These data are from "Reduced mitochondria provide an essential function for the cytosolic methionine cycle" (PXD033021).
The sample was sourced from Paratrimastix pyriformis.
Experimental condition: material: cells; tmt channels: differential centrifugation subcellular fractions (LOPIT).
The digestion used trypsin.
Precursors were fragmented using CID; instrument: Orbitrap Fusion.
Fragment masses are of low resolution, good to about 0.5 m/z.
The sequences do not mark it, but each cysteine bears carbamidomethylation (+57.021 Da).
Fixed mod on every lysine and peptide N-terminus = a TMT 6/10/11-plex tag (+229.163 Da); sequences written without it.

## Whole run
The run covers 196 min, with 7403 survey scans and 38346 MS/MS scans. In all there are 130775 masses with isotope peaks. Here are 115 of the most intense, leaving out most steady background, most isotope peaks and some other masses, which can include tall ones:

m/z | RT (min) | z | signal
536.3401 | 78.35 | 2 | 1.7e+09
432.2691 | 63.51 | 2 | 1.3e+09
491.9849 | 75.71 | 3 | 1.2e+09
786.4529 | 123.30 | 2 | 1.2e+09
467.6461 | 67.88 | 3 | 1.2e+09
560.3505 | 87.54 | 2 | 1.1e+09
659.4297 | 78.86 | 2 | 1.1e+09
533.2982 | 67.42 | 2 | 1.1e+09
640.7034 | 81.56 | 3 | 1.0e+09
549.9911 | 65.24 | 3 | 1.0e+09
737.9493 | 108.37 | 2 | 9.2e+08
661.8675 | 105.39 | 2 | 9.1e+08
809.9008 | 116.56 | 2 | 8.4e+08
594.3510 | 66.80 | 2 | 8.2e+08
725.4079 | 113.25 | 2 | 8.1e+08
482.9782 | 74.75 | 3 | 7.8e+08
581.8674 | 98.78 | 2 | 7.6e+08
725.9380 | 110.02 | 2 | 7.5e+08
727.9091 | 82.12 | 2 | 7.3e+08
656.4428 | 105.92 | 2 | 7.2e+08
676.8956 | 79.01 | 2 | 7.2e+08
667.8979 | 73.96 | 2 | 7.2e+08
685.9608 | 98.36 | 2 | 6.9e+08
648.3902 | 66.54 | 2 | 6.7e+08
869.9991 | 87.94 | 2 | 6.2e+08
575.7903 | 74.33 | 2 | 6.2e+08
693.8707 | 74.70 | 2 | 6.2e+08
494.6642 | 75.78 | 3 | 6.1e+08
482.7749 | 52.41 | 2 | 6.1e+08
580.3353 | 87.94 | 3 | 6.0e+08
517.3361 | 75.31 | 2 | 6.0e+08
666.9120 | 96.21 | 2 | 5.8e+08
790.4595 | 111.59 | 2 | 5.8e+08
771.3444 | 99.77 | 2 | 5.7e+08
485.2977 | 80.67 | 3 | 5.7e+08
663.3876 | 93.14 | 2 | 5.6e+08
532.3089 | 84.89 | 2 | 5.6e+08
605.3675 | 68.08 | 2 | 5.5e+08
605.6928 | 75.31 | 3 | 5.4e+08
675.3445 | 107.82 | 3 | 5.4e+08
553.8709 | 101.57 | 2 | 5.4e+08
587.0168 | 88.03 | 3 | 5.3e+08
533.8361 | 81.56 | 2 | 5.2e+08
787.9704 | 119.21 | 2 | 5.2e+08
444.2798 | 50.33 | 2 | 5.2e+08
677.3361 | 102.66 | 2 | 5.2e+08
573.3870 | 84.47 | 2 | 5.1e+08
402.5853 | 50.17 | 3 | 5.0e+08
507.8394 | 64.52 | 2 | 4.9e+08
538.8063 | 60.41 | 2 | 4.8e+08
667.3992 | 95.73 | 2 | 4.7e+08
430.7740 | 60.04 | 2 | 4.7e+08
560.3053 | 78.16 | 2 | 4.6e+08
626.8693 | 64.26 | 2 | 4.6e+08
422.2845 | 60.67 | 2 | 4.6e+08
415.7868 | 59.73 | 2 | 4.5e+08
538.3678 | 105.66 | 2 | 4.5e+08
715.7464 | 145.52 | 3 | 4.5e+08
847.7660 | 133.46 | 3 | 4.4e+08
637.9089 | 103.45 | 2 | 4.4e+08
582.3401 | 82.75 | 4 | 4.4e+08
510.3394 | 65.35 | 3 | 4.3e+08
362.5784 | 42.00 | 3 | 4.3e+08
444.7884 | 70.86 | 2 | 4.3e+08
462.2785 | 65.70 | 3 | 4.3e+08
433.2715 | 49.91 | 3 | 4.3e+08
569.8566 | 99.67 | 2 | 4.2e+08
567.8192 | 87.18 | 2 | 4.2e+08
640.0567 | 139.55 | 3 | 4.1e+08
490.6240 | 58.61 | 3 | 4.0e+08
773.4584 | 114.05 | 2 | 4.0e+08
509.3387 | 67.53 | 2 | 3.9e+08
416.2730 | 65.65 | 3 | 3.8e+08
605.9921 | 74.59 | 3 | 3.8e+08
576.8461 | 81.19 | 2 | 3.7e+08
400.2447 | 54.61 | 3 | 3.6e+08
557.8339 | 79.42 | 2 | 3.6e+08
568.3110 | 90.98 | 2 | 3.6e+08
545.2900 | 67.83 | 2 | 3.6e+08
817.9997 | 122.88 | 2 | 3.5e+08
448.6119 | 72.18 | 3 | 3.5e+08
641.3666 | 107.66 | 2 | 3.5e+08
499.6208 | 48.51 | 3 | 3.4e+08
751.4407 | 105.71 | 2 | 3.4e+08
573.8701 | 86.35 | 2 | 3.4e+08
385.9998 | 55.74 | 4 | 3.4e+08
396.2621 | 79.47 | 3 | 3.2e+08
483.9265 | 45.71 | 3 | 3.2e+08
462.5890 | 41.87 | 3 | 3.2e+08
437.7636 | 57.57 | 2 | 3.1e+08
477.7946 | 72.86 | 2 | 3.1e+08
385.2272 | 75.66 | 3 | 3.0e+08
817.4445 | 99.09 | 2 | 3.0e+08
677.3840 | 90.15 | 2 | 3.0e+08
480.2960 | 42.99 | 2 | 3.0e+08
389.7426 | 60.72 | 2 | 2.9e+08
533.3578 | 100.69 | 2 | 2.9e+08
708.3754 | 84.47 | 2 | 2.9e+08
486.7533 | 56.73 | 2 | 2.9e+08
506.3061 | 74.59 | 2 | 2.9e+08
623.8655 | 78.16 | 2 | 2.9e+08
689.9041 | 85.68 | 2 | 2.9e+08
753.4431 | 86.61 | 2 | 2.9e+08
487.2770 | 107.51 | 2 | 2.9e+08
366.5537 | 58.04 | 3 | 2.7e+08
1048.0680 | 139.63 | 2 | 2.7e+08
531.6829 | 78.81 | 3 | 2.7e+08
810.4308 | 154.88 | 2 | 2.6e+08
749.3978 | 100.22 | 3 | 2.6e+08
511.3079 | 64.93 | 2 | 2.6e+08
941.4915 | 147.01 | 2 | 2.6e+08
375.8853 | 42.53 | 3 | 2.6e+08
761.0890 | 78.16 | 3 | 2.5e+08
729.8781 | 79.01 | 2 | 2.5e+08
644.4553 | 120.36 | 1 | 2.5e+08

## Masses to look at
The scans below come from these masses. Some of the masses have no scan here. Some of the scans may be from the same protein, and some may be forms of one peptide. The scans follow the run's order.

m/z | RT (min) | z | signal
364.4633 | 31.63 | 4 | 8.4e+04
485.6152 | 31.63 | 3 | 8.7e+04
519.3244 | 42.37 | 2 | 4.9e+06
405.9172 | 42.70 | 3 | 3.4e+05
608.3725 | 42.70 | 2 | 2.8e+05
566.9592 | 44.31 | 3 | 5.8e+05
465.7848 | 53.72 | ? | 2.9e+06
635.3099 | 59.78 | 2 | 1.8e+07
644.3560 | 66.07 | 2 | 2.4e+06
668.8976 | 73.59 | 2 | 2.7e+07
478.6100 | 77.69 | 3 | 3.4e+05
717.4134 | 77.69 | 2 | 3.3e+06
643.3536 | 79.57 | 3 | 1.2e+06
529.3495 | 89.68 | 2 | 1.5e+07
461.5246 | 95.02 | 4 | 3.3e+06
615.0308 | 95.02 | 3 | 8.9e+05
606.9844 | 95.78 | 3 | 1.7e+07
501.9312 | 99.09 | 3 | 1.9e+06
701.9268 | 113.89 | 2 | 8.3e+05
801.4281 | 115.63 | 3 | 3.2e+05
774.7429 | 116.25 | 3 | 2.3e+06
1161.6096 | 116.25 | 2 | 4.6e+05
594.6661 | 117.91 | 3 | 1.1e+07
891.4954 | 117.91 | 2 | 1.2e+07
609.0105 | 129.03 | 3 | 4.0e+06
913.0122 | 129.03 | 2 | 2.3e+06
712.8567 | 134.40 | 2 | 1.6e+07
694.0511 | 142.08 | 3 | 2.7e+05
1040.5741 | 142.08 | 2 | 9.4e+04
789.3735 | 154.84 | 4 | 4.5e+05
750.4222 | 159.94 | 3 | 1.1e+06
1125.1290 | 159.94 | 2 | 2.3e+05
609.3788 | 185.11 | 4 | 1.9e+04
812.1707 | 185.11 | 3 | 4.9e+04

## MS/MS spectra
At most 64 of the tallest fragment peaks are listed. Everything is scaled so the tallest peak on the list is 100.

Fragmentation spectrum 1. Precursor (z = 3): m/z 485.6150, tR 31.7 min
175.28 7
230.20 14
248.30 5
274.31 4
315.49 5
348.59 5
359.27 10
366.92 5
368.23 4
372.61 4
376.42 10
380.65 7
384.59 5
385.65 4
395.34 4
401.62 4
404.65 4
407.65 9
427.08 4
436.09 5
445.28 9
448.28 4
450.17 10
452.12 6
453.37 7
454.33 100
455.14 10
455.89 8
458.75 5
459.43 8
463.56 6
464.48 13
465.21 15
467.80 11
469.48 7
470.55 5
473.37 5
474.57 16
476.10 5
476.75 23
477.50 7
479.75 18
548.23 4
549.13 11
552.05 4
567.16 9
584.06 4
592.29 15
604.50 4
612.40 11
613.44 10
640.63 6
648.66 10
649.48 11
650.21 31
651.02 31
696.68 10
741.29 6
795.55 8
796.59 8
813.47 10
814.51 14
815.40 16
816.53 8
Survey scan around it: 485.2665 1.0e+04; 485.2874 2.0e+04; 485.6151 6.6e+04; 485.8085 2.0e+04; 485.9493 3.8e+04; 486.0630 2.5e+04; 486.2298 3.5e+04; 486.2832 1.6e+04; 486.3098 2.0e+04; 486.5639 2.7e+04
Putative peptide: EAHQMKPR (confidence 90%)
Source protein: RNA helicase (PAPYR_8073, A0ABQ8UBL3)
Matched peaks:
b1: 359.27
p-H2O+++: 479.75
b3: 567.16
b6++: 592.29
y3-NH3: 612.40

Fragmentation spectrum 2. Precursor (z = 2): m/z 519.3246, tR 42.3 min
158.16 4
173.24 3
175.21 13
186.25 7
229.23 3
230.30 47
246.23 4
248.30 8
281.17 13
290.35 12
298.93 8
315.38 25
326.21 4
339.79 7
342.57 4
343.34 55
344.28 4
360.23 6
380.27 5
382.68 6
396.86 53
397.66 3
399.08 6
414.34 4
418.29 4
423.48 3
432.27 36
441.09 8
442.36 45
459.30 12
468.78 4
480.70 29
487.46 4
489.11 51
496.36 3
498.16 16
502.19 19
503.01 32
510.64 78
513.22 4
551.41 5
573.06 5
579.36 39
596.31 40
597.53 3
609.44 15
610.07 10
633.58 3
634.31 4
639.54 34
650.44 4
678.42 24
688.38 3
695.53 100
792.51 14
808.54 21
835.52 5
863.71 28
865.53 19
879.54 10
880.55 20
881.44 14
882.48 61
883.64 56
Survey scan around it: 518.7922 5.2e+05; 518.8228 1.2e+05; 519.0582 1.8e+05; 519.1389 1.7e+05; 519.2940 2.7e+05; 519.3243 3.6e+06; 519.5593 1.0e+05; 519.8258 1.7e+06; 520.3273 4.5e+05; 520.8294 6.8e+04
Putative peptide: IVHVNAR (confidence 99%)
Source protein: Eukaryotic translation initiation factor (PAPYR_2185, A0ABQ8UW51)
Matched peaks:
y1-NH3: 158.16
y1: 175.21
y2-NH3: 229.23
y4++: 230.30
y2: 246.23
y5++: 298.93
a1: 315.38
b1: 343.34
y3: 360.23
b5++: 396.86
a2: 414.34
b6++: 432.27
b2: 442.36
y4: 459.30
p-H2O++: 510.64
a3: 551.41
b3: 579.36
y5: 596.31
a4: 650.44
b4: 678.42
y6: 695.53
b5: 792.51
a6: 835.52
b6: 863.71

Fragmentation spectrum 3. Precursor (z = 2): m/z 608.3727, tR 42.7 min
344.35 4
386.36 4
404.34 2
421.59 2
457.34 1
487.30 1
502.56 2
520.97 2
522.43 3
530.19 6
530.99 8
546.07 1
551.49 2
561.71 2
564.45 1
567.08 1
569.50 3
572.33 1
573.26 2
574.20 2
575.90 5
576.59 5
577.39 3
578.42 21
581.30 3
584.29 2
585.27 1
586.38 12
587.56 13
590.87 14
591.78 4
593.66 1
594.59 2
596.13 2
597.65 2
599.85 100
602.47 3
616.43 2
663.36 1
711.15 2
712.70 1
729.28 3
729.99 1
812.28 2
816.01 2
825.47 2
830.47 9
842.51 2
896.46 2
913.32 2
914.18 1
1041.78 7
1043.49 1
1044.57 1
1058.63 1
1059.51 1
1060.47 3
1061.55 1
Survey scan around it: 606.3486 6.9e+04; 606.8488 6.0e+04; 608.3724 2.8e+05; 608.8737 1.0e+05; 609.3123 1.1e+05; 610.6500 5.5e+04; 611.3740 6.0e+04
Putative peptide: RTEILAQR (confidence 99%)
Source protein: Eukaryotic translation initiation factor (PAPYR_2185, A0ABQ8UW51)
Matched peaks:
b1: 386.36
b3: 616.43
y7: 830.47
b6: 913.32
b6 isotope: 914.18
b7: 1041.78

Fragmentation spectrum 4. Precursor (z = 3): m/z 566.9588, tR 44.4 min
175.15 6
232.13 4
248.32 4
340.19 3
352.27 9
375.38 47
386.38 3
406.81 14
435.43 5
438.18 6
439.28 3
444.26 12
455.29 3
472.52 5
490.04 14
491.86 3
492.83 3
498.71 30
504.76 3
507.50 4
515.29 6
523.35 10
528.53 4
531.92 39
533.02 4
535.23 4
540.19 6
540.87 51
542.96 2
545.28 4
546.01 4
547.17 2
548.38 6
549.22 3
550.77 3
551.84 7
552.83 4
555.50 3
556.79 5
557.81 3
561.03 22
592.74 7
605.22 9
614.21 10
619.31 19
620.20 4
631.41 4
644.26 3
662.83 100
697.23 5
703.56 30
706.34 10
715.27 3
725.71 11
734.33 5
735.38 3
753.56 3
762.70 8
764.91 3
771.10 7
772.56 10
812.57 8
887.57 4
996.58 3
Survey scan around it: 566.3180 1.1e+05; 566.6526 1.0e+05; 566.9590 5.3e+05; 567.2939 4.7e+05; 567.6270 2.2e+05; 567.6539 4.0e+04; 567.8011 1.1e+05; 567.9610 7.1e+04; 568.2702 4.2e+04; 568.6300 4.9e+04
Putative peptide: RPGPPSGSDEN[Deamidated]SLR (confidence 99%)
Source protein: Eukaryotic translation initiation factor (PAPYR_2185, A0ABQ8UW51)
Matched peaks:
y1: 175.15
y3: 375.38
b1: 386.38
a2: 455.29
y4: 490.04
b3-NH3 or y10-NH3++: 523.35
y10++: 531.92
b3: 540.19
b9++: 540.87
p-H2O+++: 561.03
b10++: 605.22
y5: 619.31
y5 isotope: 620.20
b11++: 662.83
b12++ or a5: 706.34
b13++: 762.70

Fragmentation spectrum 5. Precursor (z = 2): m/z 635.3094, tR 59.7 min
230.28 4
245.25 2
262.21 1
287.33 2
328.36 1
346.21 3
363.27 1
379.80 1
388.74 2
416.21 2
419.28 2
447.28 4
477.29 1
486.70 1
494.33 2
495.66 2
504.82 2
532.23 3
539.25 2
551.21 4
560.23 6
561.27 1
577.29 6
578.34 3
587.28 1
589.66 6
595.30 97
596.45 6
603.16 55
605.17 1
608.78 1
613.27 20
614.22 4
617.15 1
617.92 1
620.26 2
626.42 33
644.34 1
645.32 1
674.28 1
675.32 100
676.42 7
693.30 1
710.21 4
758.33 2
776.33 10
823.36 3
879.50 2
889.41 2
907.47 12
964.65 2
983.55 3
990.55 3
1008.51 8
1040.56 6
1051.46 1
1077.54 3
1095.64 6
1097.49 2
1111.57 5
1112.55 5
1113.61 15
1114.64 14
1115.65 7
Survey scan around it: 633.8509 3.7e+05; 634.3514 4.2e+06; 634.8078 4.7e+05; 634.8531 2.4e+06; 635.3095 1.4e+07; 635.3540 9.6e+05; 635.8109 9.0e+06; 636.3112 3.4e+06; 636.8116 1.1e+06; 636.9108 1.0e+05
Putative peptide: GCLDTMTSR (confidence 99%)
Source protein: Aspartate aminotransferase (PAPYR_930, A0ABQ8UXL7)
Matched peaks:
y3-NH3: 346.21
b2: 447.28
a3: 532.23
b3: 560.23
b3 isotope: 561.27
y5-H2O: 577.29
y5: 595.30
y5 isotope: 596.45
p-H2O++: 626.42
b4: 675.32
b4 isotope: 676.42
y6: 710.21
b5-H2O: 758.33
b5: 776.33
y7: 823.36
b6: 907.47
y8: 983.55
b7-H2O: 990.55
b7: 1008.51
b8-H2O: 1077.54
b8: 1095.64

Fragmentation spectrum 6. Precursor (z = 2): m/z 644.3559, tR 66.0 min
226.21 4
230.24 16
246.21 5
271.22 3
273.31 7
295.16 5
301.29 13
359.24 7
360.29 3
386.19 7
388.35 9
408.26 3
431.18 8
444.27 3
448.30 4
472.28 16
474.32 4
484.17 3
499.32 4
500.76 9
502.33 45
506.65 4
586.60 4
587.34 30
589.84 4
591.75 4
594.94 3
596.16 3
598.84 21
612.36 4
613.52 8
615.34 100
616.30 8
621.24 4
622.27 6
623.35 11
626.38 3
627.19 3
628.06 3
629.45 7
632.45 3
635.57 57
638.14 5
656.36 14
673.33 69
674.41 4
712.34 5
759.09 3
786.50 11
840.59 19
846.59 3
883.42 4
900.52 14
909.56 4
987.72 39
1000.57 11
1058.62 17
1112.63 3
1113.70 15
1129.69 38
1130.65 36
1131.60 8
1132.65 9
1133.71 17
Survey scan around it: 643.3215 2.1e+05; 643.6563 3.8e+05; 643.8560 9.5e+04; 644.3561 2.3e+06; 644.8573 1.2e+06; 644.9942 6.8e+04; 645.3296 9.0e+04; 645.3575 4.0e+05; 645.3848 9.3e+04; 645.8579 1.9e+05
Putative peptide: ASNIPQCLR (confidence 99%)
Source protein: Phytoene dehydrogenase (PAPYR_5236, A0ABQ8UIA1)
Matched peaks:
y2-NH3: 271.22
a1: 273.31
b1: 301.29
b2: 388.35
y3-NH3: 431.18
y3: 448.30
a3: 474.32
b3: 502.33
b4: 615.34
b4 isotope: 616.30
p-H2O++: 635.57
y5-NH3: 656.36
y5: 673.33
y5 isotope: 674.41
b5: 712.34
y6: 786.50
b6: 840.59
y7-NH3: 883.42
y7: 900.52
y8: 987.72
b7: 1000.57
b8: 1113.70

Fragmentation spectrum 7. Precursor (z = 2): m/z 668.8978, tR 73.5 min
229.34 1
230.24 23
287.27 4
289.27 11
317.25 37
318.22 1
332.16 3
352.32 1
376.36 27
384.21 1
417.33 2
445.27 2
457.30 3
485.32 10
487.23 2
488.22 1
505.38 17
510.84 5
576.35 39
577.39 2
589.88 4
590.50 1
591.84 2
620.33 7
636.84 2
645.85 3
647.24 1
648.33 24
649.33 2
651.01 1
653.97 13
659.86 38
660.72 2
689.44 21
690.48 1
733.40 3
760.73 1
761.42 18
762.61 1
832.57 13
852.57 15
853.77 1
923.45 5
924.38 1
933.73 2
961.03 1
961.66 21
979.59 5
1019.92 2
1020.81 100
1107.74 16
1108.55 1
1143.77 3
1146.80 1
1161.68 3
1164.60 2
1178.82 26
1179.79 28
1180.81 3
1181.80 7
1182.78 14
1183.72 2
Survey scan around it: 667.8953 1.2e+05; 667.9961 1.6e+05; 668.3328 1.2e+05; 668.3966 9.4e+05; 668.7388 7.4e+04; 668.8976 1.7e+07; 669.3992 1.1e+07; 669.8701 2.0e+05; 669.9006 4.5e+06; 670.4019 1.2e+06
Putative peptide: SPAYIAEK (confidence 99%)
Source protein: Phytoene dehydrogenase (PAPYR_5236, A0ABQ8UIA1)
Matched peaks:
a1: 289.27
b1: 317.25
y1: 376.36
a3: 457.30
b3: 485.32
y2: 505.38
y7++: 510.84
y3: 576.35
y3 isotope: 577.39
a4: 620.33
b4: 648.33
b4 isotope: 649.33
p-H2O++: 659.86
y4: 689.44
y4 isotope: 690.48
a5: 733.40
b5: 761.42
b5 isotope: 762.61
b6: 832.57
y5: 852.57
y6: 923.45
y6 isotope: 924.38
b7: 961.66
y7: 1020.81

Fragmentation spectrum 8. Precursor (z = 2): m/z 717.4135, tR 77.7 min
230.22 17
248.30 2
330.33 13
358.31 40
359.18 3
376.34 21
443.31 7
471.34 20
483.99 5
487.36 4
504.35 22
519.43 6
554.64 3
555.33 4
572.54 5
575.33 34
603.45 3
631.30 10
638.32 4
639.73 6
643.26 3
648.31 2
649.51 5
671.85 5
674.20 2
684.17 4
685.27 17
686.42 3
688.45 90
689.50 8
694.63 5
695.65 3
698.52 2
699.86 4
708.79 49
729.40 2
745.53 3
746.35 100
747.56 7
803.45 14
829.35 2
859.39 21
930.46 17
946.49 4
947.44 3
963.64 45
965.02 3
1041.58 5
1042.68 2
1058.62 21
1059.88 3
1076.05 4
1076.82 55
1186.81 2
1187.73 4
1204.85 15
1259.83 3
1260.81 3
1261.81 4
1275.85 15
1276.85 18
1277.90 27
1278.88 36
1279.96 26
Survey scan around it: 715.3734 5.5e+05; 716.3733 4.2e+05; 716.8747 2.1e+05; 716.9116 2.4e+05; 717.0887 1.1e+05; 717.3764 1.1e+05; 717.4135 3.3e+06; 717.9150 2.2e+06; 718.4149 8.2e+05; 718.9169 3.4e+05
Putative peptide: QICDIAQK (confidence 99%)
Source protein: RNA helicase (PAPYR_8073, A0ABQ8UBL3)
Matched peaks:
a1: 330.33
b1 or y1-H2O: 358.31
y1: 376.34
a2: 443.31
b2: 471.34
y2-NH3: 487.36
y2: 504.35
y3: 575.33
a3: 603.45
b3: 631.30
y4: 688.45
y4 isotope: 689.50
p-H2O++: 708.79
b4-NH3: 729.40
b4: 746.35
y5: 803.45
b5: 859.39
b6: 930.46
y6-NH3: 946.49
y6: 963.64
b7-NH3: 1041.58
b7-NH3 isotope: 1042.68
b7 or y7-H2O: 1058.62
y7: 1076.82

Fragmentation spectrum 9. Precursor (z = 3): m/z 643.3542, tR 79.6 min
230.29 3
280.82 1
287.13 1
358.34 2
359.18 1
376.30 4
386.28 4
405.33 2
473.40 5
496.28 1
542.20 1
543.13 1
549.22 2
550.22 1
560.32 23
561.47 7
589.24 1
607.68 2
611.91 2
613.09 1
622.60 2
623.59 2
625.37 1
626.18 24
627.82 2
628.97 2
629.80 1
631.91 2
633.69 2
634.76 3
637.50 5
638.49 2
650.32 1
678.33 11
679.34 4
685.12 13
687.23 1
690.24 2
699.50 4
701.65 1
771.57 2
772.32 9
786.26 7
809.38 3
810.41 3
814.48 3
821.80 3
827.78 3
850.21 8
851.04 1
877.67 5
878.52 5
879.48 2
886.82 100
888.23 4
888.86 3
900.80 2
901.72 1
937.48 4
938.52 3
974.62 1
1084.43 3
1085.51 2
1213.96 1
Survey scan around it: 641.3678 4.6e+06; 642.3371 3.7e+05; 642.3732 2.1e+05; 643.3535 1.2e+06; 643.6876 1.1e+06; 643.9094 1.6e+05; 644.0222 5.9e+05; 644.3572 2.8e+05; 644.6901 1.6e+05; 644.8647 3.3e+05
Putative peptide: GVYEMQFQRPSK (confidence 99%)
Source protein: RNA helicase (PAPYR_8073, A0ABQ8UBL3)
Matched peaks:
y1: 376.30
b2: 386.28
b3: 549.22
y3: 560.32
y3 isotope: 561.47
y8++: 626.18
b4: 678.33
b4 isotope: 679.34
b9++: 685.12
y4-NH3: 699.50
y10++: 772.32
b5: 809.38
b6: 937.48
b6 isotope: 938.52
b7: 1084.43
b7 isotope: 1085.51

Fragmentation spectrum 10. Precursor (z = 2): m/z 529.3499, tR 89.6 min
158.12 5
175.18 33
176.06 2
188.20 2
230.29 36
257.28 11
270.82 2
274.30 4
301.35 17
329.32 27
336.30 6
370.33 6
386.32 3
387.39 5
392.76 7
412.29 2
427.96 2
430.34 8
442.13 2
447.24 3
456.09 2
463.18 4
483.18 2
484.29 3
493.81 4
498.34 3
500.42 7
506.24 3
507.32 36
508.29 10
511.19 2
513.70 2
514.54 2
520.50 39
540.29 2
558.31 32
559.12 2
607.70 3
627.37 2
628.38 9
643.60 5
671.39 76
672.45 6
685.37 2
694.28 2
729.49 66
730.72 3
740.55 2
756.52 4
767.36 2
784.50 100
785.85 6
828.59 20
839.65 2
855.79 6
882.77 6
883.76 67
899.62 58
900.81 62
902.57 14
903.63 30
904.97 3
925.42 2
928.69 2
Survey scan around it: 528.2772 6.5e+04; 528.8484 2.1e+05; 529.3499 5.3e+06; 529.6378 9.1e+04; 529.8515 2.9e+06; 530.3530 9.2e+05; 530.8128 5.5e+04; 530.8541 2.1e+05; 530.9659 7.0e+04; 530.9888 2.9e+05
Putative peptide: VTQLLVR (confidence 98%)
Source protein: Phytoene dehydrogenase (PAPYR_5236, A0ABQ8UIA1)
Matched peaks:
y1-NH3: 158.12
y1: 175.18
y2-NH3: 257.28
y2: 274.30
a1: 301.35
b1: 329.32
y3-NH3: 370.33
y3: 387.39
b2-H2O: 412.29
b2: 430.34
y4: 500.42
p-H2O++: 520.50
b3-H2O: 540.29
b3: 558.31
b3 isotope: 559.12
y5: 628.38
b4: 671.39
b4 isotope: 672.45
y6: 729.49
a5: 756.52
b5: 784.50
b6: 883.76

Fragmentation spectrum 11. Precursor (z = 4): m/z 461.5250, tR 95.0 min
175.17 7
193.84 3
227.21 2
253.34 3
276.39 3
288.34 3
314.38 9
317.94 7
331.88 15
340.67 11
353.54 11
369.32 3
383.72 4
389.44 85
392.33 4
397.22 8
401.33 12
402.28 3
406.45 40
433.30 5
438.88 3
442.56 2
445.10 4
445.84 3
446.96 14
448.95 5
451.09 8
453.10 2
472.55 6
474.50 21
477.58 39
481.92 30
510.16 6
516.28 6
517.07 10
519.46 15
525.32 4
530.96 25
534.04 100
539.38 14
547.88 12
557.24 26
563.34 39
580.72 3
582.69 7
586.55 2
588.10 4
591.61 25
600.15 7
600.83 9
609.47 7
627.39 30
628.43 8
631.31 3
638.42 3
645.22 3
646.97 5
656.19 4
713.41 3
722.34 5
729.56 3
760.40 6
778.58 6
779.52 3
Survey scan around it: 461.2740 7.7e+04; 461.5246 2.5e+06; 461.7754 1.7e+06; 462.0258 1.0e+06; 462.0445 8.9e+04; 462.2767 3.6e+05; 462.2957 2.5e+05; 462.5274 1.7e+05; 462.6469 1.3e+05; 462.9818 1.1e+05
Putative peptide: RFEDLGLRPEILR (confidence 99%)
Source protein: RNA helicase (PAPYR_8073, A0ABQ8UBL3)
Matched peaks:
y1: 175.17
y2: 288.34
y5++: 314.38
b3++: 331.88
b4++: 389.44
y6++: 392.33
y3: 401.33
y3 isotope: 402.28
b8+++: 406.45
y7++: 448.95
b6++: 474.50
y8++: 477.58
b10+++: 481.92
b11+++: 519.46
b7++: 530.96
y9++: 534.04
b12+++: 557.24
y10++: 591.61
y5: 627.39
y5 isotope: 628.43
y12++: 729.56

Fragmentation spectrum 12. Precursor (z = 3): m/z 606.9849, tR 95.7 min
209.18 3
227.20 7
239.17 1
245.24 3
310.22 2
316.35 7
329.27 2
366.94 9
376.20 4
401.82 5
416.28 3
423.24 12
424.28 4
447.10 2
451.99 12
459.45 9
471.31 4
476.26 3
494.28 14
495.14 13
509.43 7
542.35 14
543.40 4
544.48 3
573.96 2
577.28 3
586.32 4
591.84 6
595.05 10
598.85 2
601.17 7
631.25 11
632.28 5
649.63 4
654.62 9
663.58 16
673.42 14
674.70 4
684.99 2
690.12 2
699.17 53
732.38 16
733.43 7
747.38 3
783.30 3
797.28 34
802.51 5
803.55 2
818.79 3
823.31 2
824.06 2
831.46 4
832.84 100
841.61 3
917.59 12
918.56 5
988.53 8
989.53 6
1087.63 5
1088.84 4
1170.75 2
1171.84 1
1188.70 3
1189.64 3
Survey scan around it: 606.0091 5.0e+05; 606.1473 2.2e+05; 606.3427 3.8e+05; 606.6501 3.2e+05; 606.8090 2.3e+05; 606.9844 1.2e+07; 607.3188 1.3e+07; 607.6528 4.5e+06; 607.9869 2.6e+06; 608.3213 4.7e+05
Putative peptide: VAAAMEDAVTHAPVAH (confidence 99%)
Source protein: Aspartate aminotransferase (PAPYR_930, A0ABQ8UXL7)
Matched peaks:
y2-H2O: 209.18
y2: 227.20
y6++: 316.35
b1: 329.27
y7++: 366.94
y8++: 416.28
y4: 423.24
y4 isotope: 424.28
y9++: 451.99
b7++: 459.45
b3: 471.31
y5-H2O: 476.26
y5: 494.28
y10++: 509.43
b4: 542.35
b4 isotope: 543.40
b10++: 595.05
y6: 631.25
y6 isotope: 632.28
b11-H2O++: 654.62
b11++: 663.58
b5: 673.42
b12++: 699.17
y7: 732.38
y7 isotope: 733.43
b13++: 747.38
b14++: 797.28
b6: 802.51
b6 isotope: 803.55
y8: 831.46
b15++: 832.84
b7: 917.59
b7 isotope: 918.56
b8: 988.53
b8 isotope: 989.53
b9: 1087.63
b10: 1188.70
b10 isotope: 1189.64

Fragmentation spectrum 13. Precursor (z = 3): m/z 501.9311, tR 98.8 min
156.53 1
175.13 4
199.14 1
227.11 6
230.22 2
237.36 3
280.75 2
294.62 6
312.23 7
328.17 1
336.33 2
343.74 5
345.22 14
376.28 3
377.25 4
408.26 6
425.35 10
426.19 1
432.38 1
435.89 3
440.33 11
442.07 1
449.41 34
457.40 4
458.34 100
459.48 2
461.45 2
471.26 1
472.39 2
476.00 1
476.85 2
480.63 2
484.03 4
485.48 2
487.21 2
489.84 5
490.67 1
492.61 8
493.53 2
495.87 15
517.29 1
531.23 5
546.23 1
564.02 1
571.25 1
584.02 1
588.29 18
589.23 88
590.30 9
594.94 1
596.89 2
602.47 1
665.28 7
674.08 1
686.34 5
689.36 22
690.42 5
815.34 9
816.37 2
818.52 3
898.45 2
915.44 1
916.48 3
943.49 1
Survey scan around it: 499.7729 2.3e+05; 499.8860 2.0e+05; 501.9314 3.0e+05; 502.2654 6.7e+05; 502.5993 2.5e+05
Putative peptide: FPDPETYLHR (confidence 99%)
Source protein: RNA helicase (PAPYR_8073, A0ABQ8UBL3)
Matched peaks:
y1: 175.13
y4++: 294.62
y2: 312.23
y5++: 345.22
b1: 377.25
y3: 425.35
y3 isotope: 426.19
y7-H2O++: 449.41
y7++: 458.34
p-H2O+++: 495.87
b7-H2O++: 531.23
y4: 588.29
b3: 589.23
b3 isotope: 590.30
b9++: 665.28
b4: 686.34
y5: 689.36
y5 isotope: 690.42
b5: 815.34
b5 isotope: 816.37
y6: 818.52
y7: 915.44
b6: 916.48

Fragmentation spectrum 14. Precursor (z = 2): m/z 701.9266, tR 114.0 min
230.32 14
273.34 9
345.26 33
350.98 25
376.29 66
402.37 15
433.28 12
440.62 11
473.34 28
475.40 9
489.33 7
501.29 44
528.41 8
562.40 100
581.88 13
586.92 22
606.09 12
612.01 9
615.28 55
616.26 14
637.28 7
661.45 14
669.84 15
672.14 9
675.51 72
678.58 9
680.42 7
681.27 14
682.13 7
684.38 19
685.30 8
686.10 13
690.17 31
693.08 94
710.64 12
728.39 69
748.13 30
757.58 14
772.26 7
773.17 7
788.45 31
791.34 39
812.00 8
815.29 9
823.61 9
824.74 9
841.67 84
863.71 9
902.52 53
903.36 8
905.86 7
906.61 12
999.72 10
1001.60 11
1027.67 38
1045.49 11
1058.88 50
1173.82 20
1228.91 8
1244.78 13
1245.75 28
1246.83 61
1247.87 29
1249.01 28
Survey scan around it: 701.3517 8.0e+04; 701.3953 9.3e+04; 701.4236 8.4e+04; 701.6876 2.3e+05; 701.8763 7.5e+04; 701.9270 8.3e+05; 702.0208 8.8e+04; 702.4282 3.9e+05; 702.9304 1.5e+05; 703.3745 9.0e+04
Putative peptide: DGVNILWK (confidence 99%)
Source protein: Signal recognition particle-docking protein FtsY (PAPYR_7225, A0ABQ8UGN3)
Matched peaks:
b1: 345.26
y1: 376.29
b2: 402.37
a3: 473.34
b3: 501.29
y2: 562.40
b4: 615.28
b4 isotope: 616.26
y3: 675.51
p-H2O++: 693.08
b5: 728.39
y4: 788.45
b6-H2O: 823.61
b6: 841.67
y5: 902.52
y5 isotope: 903.36
y6: 1001.60
b7: 1027.67
y7: 1058.88

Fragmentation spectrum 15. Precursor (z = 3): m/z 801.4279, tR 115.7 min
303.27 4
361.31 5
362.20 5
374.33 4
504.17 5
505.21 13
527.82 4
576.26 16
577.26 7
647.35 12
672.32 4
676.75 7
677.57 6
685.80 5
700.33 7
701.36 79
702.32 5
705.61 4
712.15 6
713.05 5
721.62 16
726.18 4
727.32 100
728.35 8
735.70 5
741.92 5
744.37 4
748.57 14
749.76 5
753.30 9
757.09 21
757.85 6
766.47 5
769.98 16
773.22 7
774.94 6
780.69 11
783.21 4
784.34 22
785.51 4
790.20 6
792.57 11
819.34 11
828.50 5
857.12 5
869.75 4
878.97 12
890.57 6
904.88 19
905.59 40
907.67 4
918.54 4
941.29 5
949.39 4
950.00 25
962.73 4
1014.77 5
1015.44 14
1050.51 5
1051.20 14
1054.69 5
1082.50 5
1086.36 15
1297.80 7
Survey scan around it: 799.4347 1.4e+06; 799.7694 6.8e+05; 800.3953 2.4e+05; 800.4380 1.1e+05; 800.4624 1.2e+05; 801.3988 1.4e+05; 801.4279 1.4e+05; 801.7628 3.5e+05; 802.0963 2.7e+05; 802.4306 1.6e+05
Putative peptide: GVASGATPAIGTSAAAAATAAMAAGR (confidence 99%)
Source protein: Eukaryotic translation initiation factor (PAPYR_2185, A0ABQ8UW51)
Matched peaks:
y3: 303.27
y4: 374.33
y5: 505.21
y6: 576.26
y6 isotope: 577.26
y7: 647.35
b6: 672.32
b14++: 685.80
b15++: 721.62
b16++: 757.09
b17++: 792.57
y9: 819.34
b19++: 878.97
y10: 890.57
b20-H2O++: 904.88
b21++: 950.00
y12-NH3 or b22++: 1015.44
b10: 1054.69
b24++: 1086.36

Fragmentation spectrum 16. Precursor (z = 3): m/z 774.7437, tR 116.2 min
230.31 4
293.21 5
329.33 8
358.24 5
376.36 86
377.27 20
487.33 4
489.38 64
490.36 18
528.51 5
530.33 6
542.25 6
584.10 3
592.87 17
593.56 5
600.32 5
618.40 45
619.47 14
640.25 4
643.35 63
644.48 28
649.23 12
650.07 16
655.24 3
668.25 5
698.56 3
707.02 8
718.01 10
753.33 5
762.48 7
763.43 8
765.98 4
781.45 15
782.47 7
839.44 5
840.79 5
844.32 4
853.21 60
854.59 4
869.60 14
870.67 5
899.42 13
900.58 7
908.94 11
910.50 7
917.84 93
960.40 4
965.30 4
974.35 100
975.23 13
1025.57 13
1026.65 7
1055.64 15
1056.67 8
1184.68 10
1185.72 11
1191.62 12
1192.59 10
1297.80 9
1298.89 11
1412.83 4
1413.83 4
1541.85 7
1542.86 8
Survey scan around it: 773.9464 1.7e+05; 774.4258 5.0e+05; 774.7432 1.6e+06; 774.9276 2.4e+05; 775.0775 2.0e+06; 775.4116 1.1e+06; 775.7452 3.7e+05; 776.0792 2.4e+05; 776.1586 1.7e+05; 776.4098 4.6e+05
Putative peptide: VSNLPEGEELDEYEIK (confidence 99%)
Source protein: Eukaryotic translation initiation factor (PAPYR_2185, A0ABQ8UW51)
Matched peaks:
b1: 329.33
y1-H2O: 358.24
y1: 376.36
y1 isotope: 377.27
y2: 489.38
y2 isotope: 490.36
b8++: 528.51
b3: 530.33
b9++: 592.87
y3: 618.40
y3 isotope: 619.47
b4: 643.35
b4 isotope: 644.48
b10++: 649.23
b11++: 707.02
b12-H2O++: 762.48
y4: 781.45
y4 isotope: 782.47
b13++: 853.21
b6: 869.60
b6 isotope: 870.67
y5: 910.50
b14++: 917.84
b15++: 974.35
y6: 1025.57
y6 isotope: 1026.65
b8: 1055.64
b8 isotope: 1056.67
b9: 1184.68
b10: 1297.80
b11: 1412.83
b11 isotope: 1413.83
b12: 1541.85
b12 isotope: 1542.86

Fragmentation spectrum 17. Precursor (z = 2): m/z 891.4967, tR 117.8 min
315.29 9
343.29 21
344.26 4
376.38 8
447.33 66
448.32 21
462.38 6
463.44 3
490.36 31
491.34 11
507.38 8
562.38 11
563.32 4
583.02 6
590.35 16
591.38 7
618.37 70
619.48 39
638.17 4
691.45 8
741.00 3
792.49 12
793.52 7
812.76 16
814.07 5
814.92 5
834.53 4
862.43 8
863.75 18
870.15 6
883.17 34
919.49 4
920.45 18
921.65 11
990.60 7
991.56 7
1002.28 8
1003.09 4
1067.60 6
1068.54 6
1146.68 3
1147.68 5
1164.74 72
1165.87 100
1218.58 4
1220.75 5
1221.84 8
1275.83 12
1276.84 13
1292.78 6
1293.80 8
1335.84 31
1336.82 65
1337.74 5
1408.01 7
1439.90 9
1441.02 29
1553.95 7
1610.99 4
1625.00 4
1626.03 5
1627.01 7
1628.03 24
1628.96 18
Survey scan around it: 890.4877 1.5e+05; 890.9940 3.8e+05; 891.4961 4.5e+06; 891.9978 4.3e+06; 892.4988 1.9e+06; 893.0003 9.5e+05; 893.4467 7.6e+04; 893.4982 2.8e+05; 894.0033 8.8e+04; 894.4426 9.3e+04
Putative peptide: LFQPFGATEDAK (confidence 99%)
Source protein: Eukaryotic translation initiation factor (PAPYR_2185, A0ABQ8UW51)
Matched peaks:
a1: 315.29
b1: 343.29
y1: 376.38
y2: 447.33
y2 isotope: 448.32
a2: 462.38
b2: 490.36
b2 isotope: 491.34
y3: 562.38
y3 isotope: 563.32
y9++: 583.02
a3: 590.35
b3: 618.37
y4: 691.45
y5: 792.49
y5 isotope: 793.52
a5: 834.53
b5: 862.43
y6: 863.75
b6: 919.49
y7: 920.45
y7 isotope: 921.65
b7: 990.60
y8: 1067.60
y9-H2O: 1146.68
y9-NH3: 1147.68
y9: 1164.74
b9: 1220.75
y10-NH3: 1275.83
y10: 1292.78
b10: 1335.84
y11: 1439.90

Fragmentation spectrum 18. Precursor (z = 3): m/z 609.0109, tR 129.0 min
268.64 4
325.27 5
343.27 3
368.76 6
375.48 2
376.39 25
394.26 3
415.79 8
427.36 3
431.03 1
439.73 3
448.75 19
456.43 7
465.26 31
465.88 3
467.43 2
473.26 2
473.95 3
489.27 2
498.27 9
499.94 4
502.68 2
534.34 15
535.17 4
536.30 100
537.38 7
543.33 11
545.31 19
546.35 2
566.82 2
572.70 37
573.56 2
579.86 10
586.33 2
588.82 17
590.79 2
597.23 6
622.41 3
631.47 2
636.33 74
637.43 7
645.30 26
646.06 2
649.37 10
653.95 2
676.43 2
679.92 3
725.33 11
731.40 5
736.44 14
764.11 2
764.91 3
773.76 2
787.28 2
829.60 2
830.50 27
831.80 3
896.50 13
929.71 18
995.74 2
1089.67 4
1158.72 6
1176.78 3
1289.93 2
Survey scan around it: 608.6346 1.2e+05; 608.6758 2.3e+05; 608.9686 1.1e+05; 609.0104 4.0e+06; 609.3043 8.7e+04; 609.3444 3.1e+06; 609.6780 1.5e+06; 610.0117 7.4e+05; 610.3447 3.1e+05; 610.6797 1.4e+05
Putative peptide: ILSMGVVCSLCK (confidence 99%)
Source protein: Eukaryotic translation initiation factor (PAPYR_2185, A0ABQ8UW51)
Matched peaks:
y2++: 268.64
y3++: 325.27
b1: 343.27
y4++: 368.76
y1: 376.39
b6++: 415.79
y5++: 448.75
b7++: 465.26
y6++: 498.27
y2: 536.30
y2 isotope: 537.38
b3: 543.33
b8++: 545.31
b9-H2O++: 579.86
b9++: 588.82
b10-H2O++: 636.33
b10++: 645.30
y3: 649.37
b11++: 725.33
b5: 731.40
y4: 736.44
b6: 830.50
y5: 896.50
b7: 929.71
b8: 1089.67
b9-H2O: 1158.72
b9: 1176.78

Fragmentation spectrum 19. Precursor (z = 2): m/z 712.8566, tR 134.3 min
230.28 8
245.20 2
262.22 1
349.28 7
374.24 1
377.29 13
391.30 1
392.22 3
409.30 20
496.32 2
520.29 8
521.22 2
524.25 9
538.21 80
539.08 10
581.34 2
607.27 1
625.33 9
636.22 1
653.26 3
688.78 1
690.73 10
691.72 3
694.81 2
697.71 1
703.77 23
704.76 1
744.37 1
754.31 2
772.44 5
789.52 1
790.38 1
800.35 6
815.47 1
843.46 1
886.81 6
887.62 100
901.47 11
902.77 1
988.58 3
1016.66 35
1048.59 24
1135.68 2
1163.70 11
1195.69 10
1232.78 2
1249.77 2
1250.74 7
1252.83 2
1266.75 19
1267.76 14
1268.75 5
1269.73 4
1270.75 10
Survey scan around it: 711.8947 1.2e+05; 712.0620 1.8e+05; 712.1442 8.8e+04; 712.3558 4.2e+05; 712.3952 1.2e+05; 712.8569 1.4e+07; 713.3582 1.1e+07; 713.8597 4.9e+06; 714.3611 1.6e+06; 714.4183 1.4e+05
Putative peptide: FFTFDEFSR (confidence 99%)
Source protein: Phytoene dehydrogenase (PAPYR_5236, A0ABQ8UIA1)
Matched peaks:
y2-NH3: 245.20
y2: 262.22
a1: 349.28
b1: 377.29
y3-NH3: 392.22
y3: 409.30
a2: 496.32
y4-H2O: 520.29
b2: 524.25
y4: 538.21
y4 isotope: 539.08
b3: 625.33
y5: 653.26
p-H2O++: 703.77
b4: 772.44
y6: 800.35
b5: 887.62
y7: 901.47
a6: 988.58
b6: 1016.66
y8: 1048.59
b7: 1163.70
b8: 1250.74

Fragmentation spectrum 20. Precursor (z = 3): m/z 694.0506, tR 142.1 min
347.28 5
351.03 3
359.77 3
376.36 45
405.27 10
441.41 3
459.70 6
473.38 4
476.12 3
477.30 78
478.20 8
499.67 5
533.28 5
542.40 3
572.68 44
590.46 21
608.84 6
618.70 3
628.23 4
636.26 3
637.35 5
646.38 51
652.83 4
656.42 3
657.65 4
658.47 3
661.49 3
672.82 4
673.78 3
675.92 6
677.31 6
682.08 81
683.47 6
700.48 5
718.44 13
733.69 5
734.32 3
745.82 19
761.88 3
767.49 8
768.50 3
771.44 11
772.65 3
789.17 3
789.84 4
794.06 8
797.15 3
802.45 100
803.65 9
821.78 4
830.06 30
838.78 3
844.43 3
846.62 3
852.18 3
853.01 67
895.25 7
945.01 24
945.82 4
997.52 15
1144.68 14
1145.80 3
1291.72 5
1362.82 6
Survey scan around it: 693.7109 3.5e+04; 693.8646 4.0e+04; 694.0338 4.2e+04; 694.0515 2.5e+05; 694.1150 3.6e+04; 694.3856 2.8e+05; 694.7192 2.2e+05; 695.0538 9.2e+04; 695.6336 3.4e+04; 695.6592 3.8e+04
Putative peptide: TPIDDPEFFAQLTK (confidence 99%)
Source protein: Radical SAM core domain-containing protein (PAPYR_1371, A0ABQ8UUS1)
Matched peaks:
y1: 376.36
y2: 477.30
y2 isotope: 478.20
y7++: 542.40
b8++: 572.68
y3: 590.46
b9++: 646.38
b4: 656.42
b10++: 682.08
y4-H2O: 700.48
y4: 718.44
b11++: 745.82
b5: 771.44
b12++: 802.45
b13++: 853.01
b7: 997.52
b8: 1144.68
b8 isotope: 1145.80
b9: 1291.72
b10: 1362.82

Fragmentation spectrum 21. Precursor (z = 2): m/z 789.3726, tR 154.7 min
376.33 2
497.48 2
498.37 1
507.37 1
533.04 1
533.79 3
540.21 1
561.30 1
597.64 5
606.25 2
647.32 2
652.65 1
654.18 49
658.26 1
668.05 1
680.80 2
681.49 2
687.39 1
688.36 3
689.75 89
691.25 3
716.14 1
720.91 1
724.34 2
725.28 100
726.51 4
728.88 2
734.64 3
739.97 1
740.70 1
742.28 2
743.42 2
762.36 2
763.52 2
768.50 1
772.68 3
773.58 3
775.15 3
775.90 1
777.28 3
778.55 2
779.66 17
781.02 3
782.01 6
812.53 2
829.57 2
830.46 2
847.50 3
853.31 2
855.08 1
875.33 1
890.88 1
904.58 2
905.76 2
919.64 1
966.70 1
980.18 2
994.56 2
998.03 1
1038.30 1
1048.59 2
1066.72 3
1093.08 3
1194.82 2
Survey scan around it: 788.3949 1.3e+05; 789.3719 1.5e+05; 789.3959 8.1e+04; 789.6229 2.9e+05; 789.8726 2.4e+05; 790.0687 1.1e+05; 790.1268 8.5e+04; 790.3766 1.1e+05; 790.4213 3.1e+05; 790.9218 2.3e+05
Putative peptide: not identified

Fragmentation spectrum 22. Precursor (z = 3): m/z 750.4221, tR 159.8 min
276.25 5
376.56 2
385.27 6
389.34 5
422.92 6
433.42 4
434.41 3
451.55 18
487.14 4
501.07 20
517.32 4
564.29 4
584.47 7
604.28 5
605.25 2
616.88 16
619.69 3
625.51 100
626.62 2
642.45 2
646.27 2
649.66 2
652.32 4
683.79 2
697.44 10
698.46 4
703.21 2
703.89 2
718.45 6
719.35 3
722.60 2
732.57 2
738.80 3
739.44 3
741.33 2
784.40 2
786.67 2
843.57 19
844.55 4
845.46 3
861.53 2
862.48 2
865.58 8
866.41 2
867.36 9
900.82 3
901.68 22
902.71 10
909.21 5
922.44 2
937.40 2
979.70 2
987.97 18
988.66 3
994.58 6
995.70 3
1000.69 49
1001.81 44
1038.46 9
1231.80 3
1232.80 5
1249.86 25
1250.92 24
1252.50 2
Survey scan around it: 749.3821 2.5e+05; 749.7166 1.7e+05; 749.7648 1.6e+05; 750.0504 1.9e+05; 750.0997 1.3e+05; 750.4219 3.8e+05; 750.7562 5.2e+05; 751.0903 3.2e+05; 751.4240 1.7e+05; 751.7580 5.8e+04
Putative peptide: LLQLFGVPSAEFNSQLTR (confidence 99%)
Source protein: ATP-dependent RNA helicase DDX51 (PAPYR_6719, A0ABQ8UEL2)
Matched peaks:
y2: 276.25
y3: 389.34
y7++: 433.42
b6++: 451.55
b7++: 501.07
y4: 517.32
b3: 584.47
y5: 604.28
y5 isotope: 605.25
y11++: 625.51
b4: 697.44
b4 isotope: 698.46
y6: 718.45
y6 isotope: 719.35
y7: 865.58
y7 isotope: 866.41
b14++: 867.36
b6: 901.68
b6 isotope: 902.71
b16++: 987.97
y8: 994.58
y8 isotope: 995.70
b7: 1000.69
b17++: 1038.46
y11: 1249.86
y11 isotope: 1250.92

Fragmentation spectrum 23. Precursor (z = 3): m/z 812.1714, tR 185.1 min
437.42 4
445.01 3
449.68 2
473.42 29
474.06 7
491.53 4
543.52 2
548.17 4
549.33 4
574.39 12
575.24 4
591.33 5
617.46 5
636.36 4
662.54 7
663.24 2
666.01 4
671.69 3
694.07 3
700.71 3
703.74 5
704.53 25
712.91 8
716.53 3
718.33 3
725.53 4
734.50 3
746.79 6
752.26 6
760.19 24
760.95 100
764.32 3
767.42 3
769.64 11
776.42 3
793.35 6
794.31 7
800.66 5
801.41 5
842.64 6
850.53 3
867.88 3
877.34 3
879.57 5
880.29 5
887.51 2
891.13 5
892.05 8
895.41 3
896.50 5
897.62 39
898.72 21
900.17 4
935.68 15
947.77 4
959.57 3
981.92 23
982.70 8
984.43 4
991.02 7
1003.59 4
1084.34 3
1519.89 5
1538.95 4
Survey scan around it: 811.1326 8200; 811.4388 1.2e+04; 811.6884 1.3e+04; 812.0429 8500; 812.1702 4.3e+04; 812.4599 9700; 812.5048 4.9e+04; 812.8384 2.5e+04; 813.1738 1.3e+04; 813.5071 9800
Putative peptide: SLLPEIVAEAATLPILTPK (confidence 90%)
Source protein: Rab-GAP TBC domain-containing protein (PAPYR_7692, A0ABQ8UEV7)
Matched peaks:
y2: 473.42
b3: 543.52
y3: 574.39
y3 isotope: 575.24
b11++: 662.54
b12++: 712.91
b13-H2O++: 760.95
b5 or b13++: 769.64
y5: 800.66
y6-H2O: 879.57
y6: 897.62
y6 isotope: 898.72
b17++ or b7: 981.92

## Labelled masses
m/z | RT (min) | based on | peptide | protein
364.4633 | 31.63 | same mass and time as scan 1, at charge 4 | EAHQMKPR | RNA helicase (A0ABQ8UBL3)
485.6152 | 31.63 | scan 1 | EAHQMKPR | RNA helicase (A0ABQ8UBL3)
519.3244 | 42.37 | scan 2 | IVHVNAR | Eukaryotic translation initiation factor (A0ABQ8UW51)
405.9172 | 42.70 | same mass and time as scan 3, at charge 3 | RTEILAQR | Eukaryotic translation initiation factor (A0ABQ8UW51)
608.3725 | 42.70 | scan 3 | RTEILAQR | Eukaryotic translation initiation factor (A0ABQ8UW51)
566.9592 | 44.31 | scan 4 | RPGPPSGSDEN[Deamidated]SLR | Eukaryotic translation initiation factor (A0ABQ8UW51)
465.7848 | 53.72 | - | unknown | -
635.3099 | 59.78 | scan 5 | GCLDTMTSR | Aspartate aminotransferase (A0ABQ8UXL7)
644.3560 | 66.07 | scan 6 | ASNIPQCLR | Phytoene dehydrogenase (A0ABQ8UIA1)
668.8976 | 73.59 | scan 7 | SPAYIAEK | Phytoene dehydrogenase (A0ABQ8UIA1)
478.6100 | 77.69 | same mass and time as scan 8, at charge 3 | QICDIAQK | RNA helicase (A0ABQ8UBL3)
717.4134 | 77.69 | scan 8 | QICDIAQK | RNA helicase (A0ABQ8UBL3)
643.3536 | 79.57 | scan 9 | GVYEMQFQRPSK | RNA helicase (A0ABQ8UBL3)
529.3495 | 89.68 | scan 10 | VTQLLVR | Phytoene dehydrogenase (A0ABQ8UIA1)
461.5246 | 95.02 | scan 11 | RFEDLGLRPEILR | RNA helicase (A0ABQ8UBL3)
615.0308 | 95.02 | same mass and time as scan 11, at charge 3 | RFEDLGLRPEILR | RNA helicase (A0ABQ8UBL3)
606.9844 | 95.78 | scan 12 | VAAAMEDAVTHAPVAH | Aspartate aminotransferase (A0ABQ8UXL7)
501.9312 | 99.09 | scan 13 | FPDPETYLHR | RNA helicase (A0ABQ8UBL3)
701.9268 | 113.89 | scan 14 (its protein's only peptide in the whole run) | DGVNILWK | Signal recognition particle-docking protein FtsY (A0ABQ8UGN3) (rests on one peptide)
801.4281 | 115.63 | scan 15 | GVASGATPAIGTSAAAAATAAMAAGR | Eukaryotic translation initiation factor (A0ABQ8UW51)
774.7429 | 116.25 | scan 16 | VSNLPEGEELDEYEIK | Eukaryotic translation initiation factor (A0ABQ8UW51)
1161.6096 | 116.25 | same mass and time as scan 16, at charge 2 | VSNLPEGEELDEYEIK | Eukaryotic translation initiation factor (A0ABQ8UW51)
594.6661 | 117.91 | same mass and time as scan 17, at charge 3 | LFQPFGATEDAK | Eukaryotic translation initiation factor (A0ABQ8UW51)
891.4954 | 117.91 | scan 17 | LFQPFGATEDAK | Eukaryotic translation initiation factor (A0ABQ8UW51)
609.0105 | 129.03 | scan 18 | ILSMGVVCSLCK | Eukaryotic translation initiation factor (A0ABQ8UW51)
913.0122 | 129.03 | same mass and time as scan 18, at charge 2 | ILSMGVVCSLCK | Eukaryotic translation initiation factor (A0ABQ8UW51)
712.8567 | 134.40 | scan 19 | FFTFDEFSR | Phytoene dehydrogenase (A0ABQ8UIA1)
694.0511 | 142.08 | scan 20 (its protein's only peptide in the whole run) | TPIDDPEFFAQLTK | Radical SAM core domain-containing protein (A0ABQ8UUS1) (rests on one peptide)
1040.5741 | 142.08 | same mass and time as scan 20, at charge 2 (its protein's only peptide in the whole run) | TPIDDPEFFAQLTK | Radical SAM core domain-containing protein (A0ABQ8UUS1) (rests on one peptide)
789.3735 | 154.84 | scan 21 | unknown | -
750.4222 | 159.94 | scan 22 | LLQLFGVPSAEFNSQLTR | ATP-dependent RNA helicase DDX51 (A0ABQ8UEL2)
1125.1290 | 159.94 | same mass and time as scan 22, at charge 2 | LLQLFGVPSAEFNSQLTR | ATP-dependent RNA helicase DDX51 (A0ABQ8UEL2)
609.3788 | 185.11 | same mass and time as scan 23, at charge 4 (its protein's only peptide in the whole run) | SLLPEIVAEAATLPILTPK | Rab-GAP TBC domain-containing protein (A0ABQ8UEV7) (rests on one peptide)
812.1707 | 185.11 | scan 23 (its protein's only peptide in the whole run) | SLLPEIVAEAATLPILTPK | Rab-GAP TBC domain-containing protein (A0ABQ8UEV7) (rests on one peptide)

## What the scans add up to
- Scans 1, 8, 9, 11 and 13: 5 peptides of RNA helicase (PAPYR_8073, A0ABQ8UBL3). These scans cover residues 23-47, 107-114, 135-142 and 353-362 of its 824 residues.
- Scans 2, 3, 4, 15, 16, 17 and 18: 7 peptides of Eukaryotic translation initiation factor (PAPYR_2185, A0ABQ8UW51). These scans cover residues 62-68, 75-86, 112-123, 134-141 and 196-251 of its 311 residues.
- Scans 5 and 12: 2 peptides of Aspartate aminotransferase (PAPYR_930, A0ABQ8UXL7). These scans cover residues 322-330 and 401-416 of its 416 residues.
- Scans 6, 7, 10 and 19: 4 peptides of Phytoene dehydrogenase (PAPYR_5236, A0ABQ8UIA1). These scans cover residues 82-90, 116-124, 300-306 and 527-534 of its 662 residues.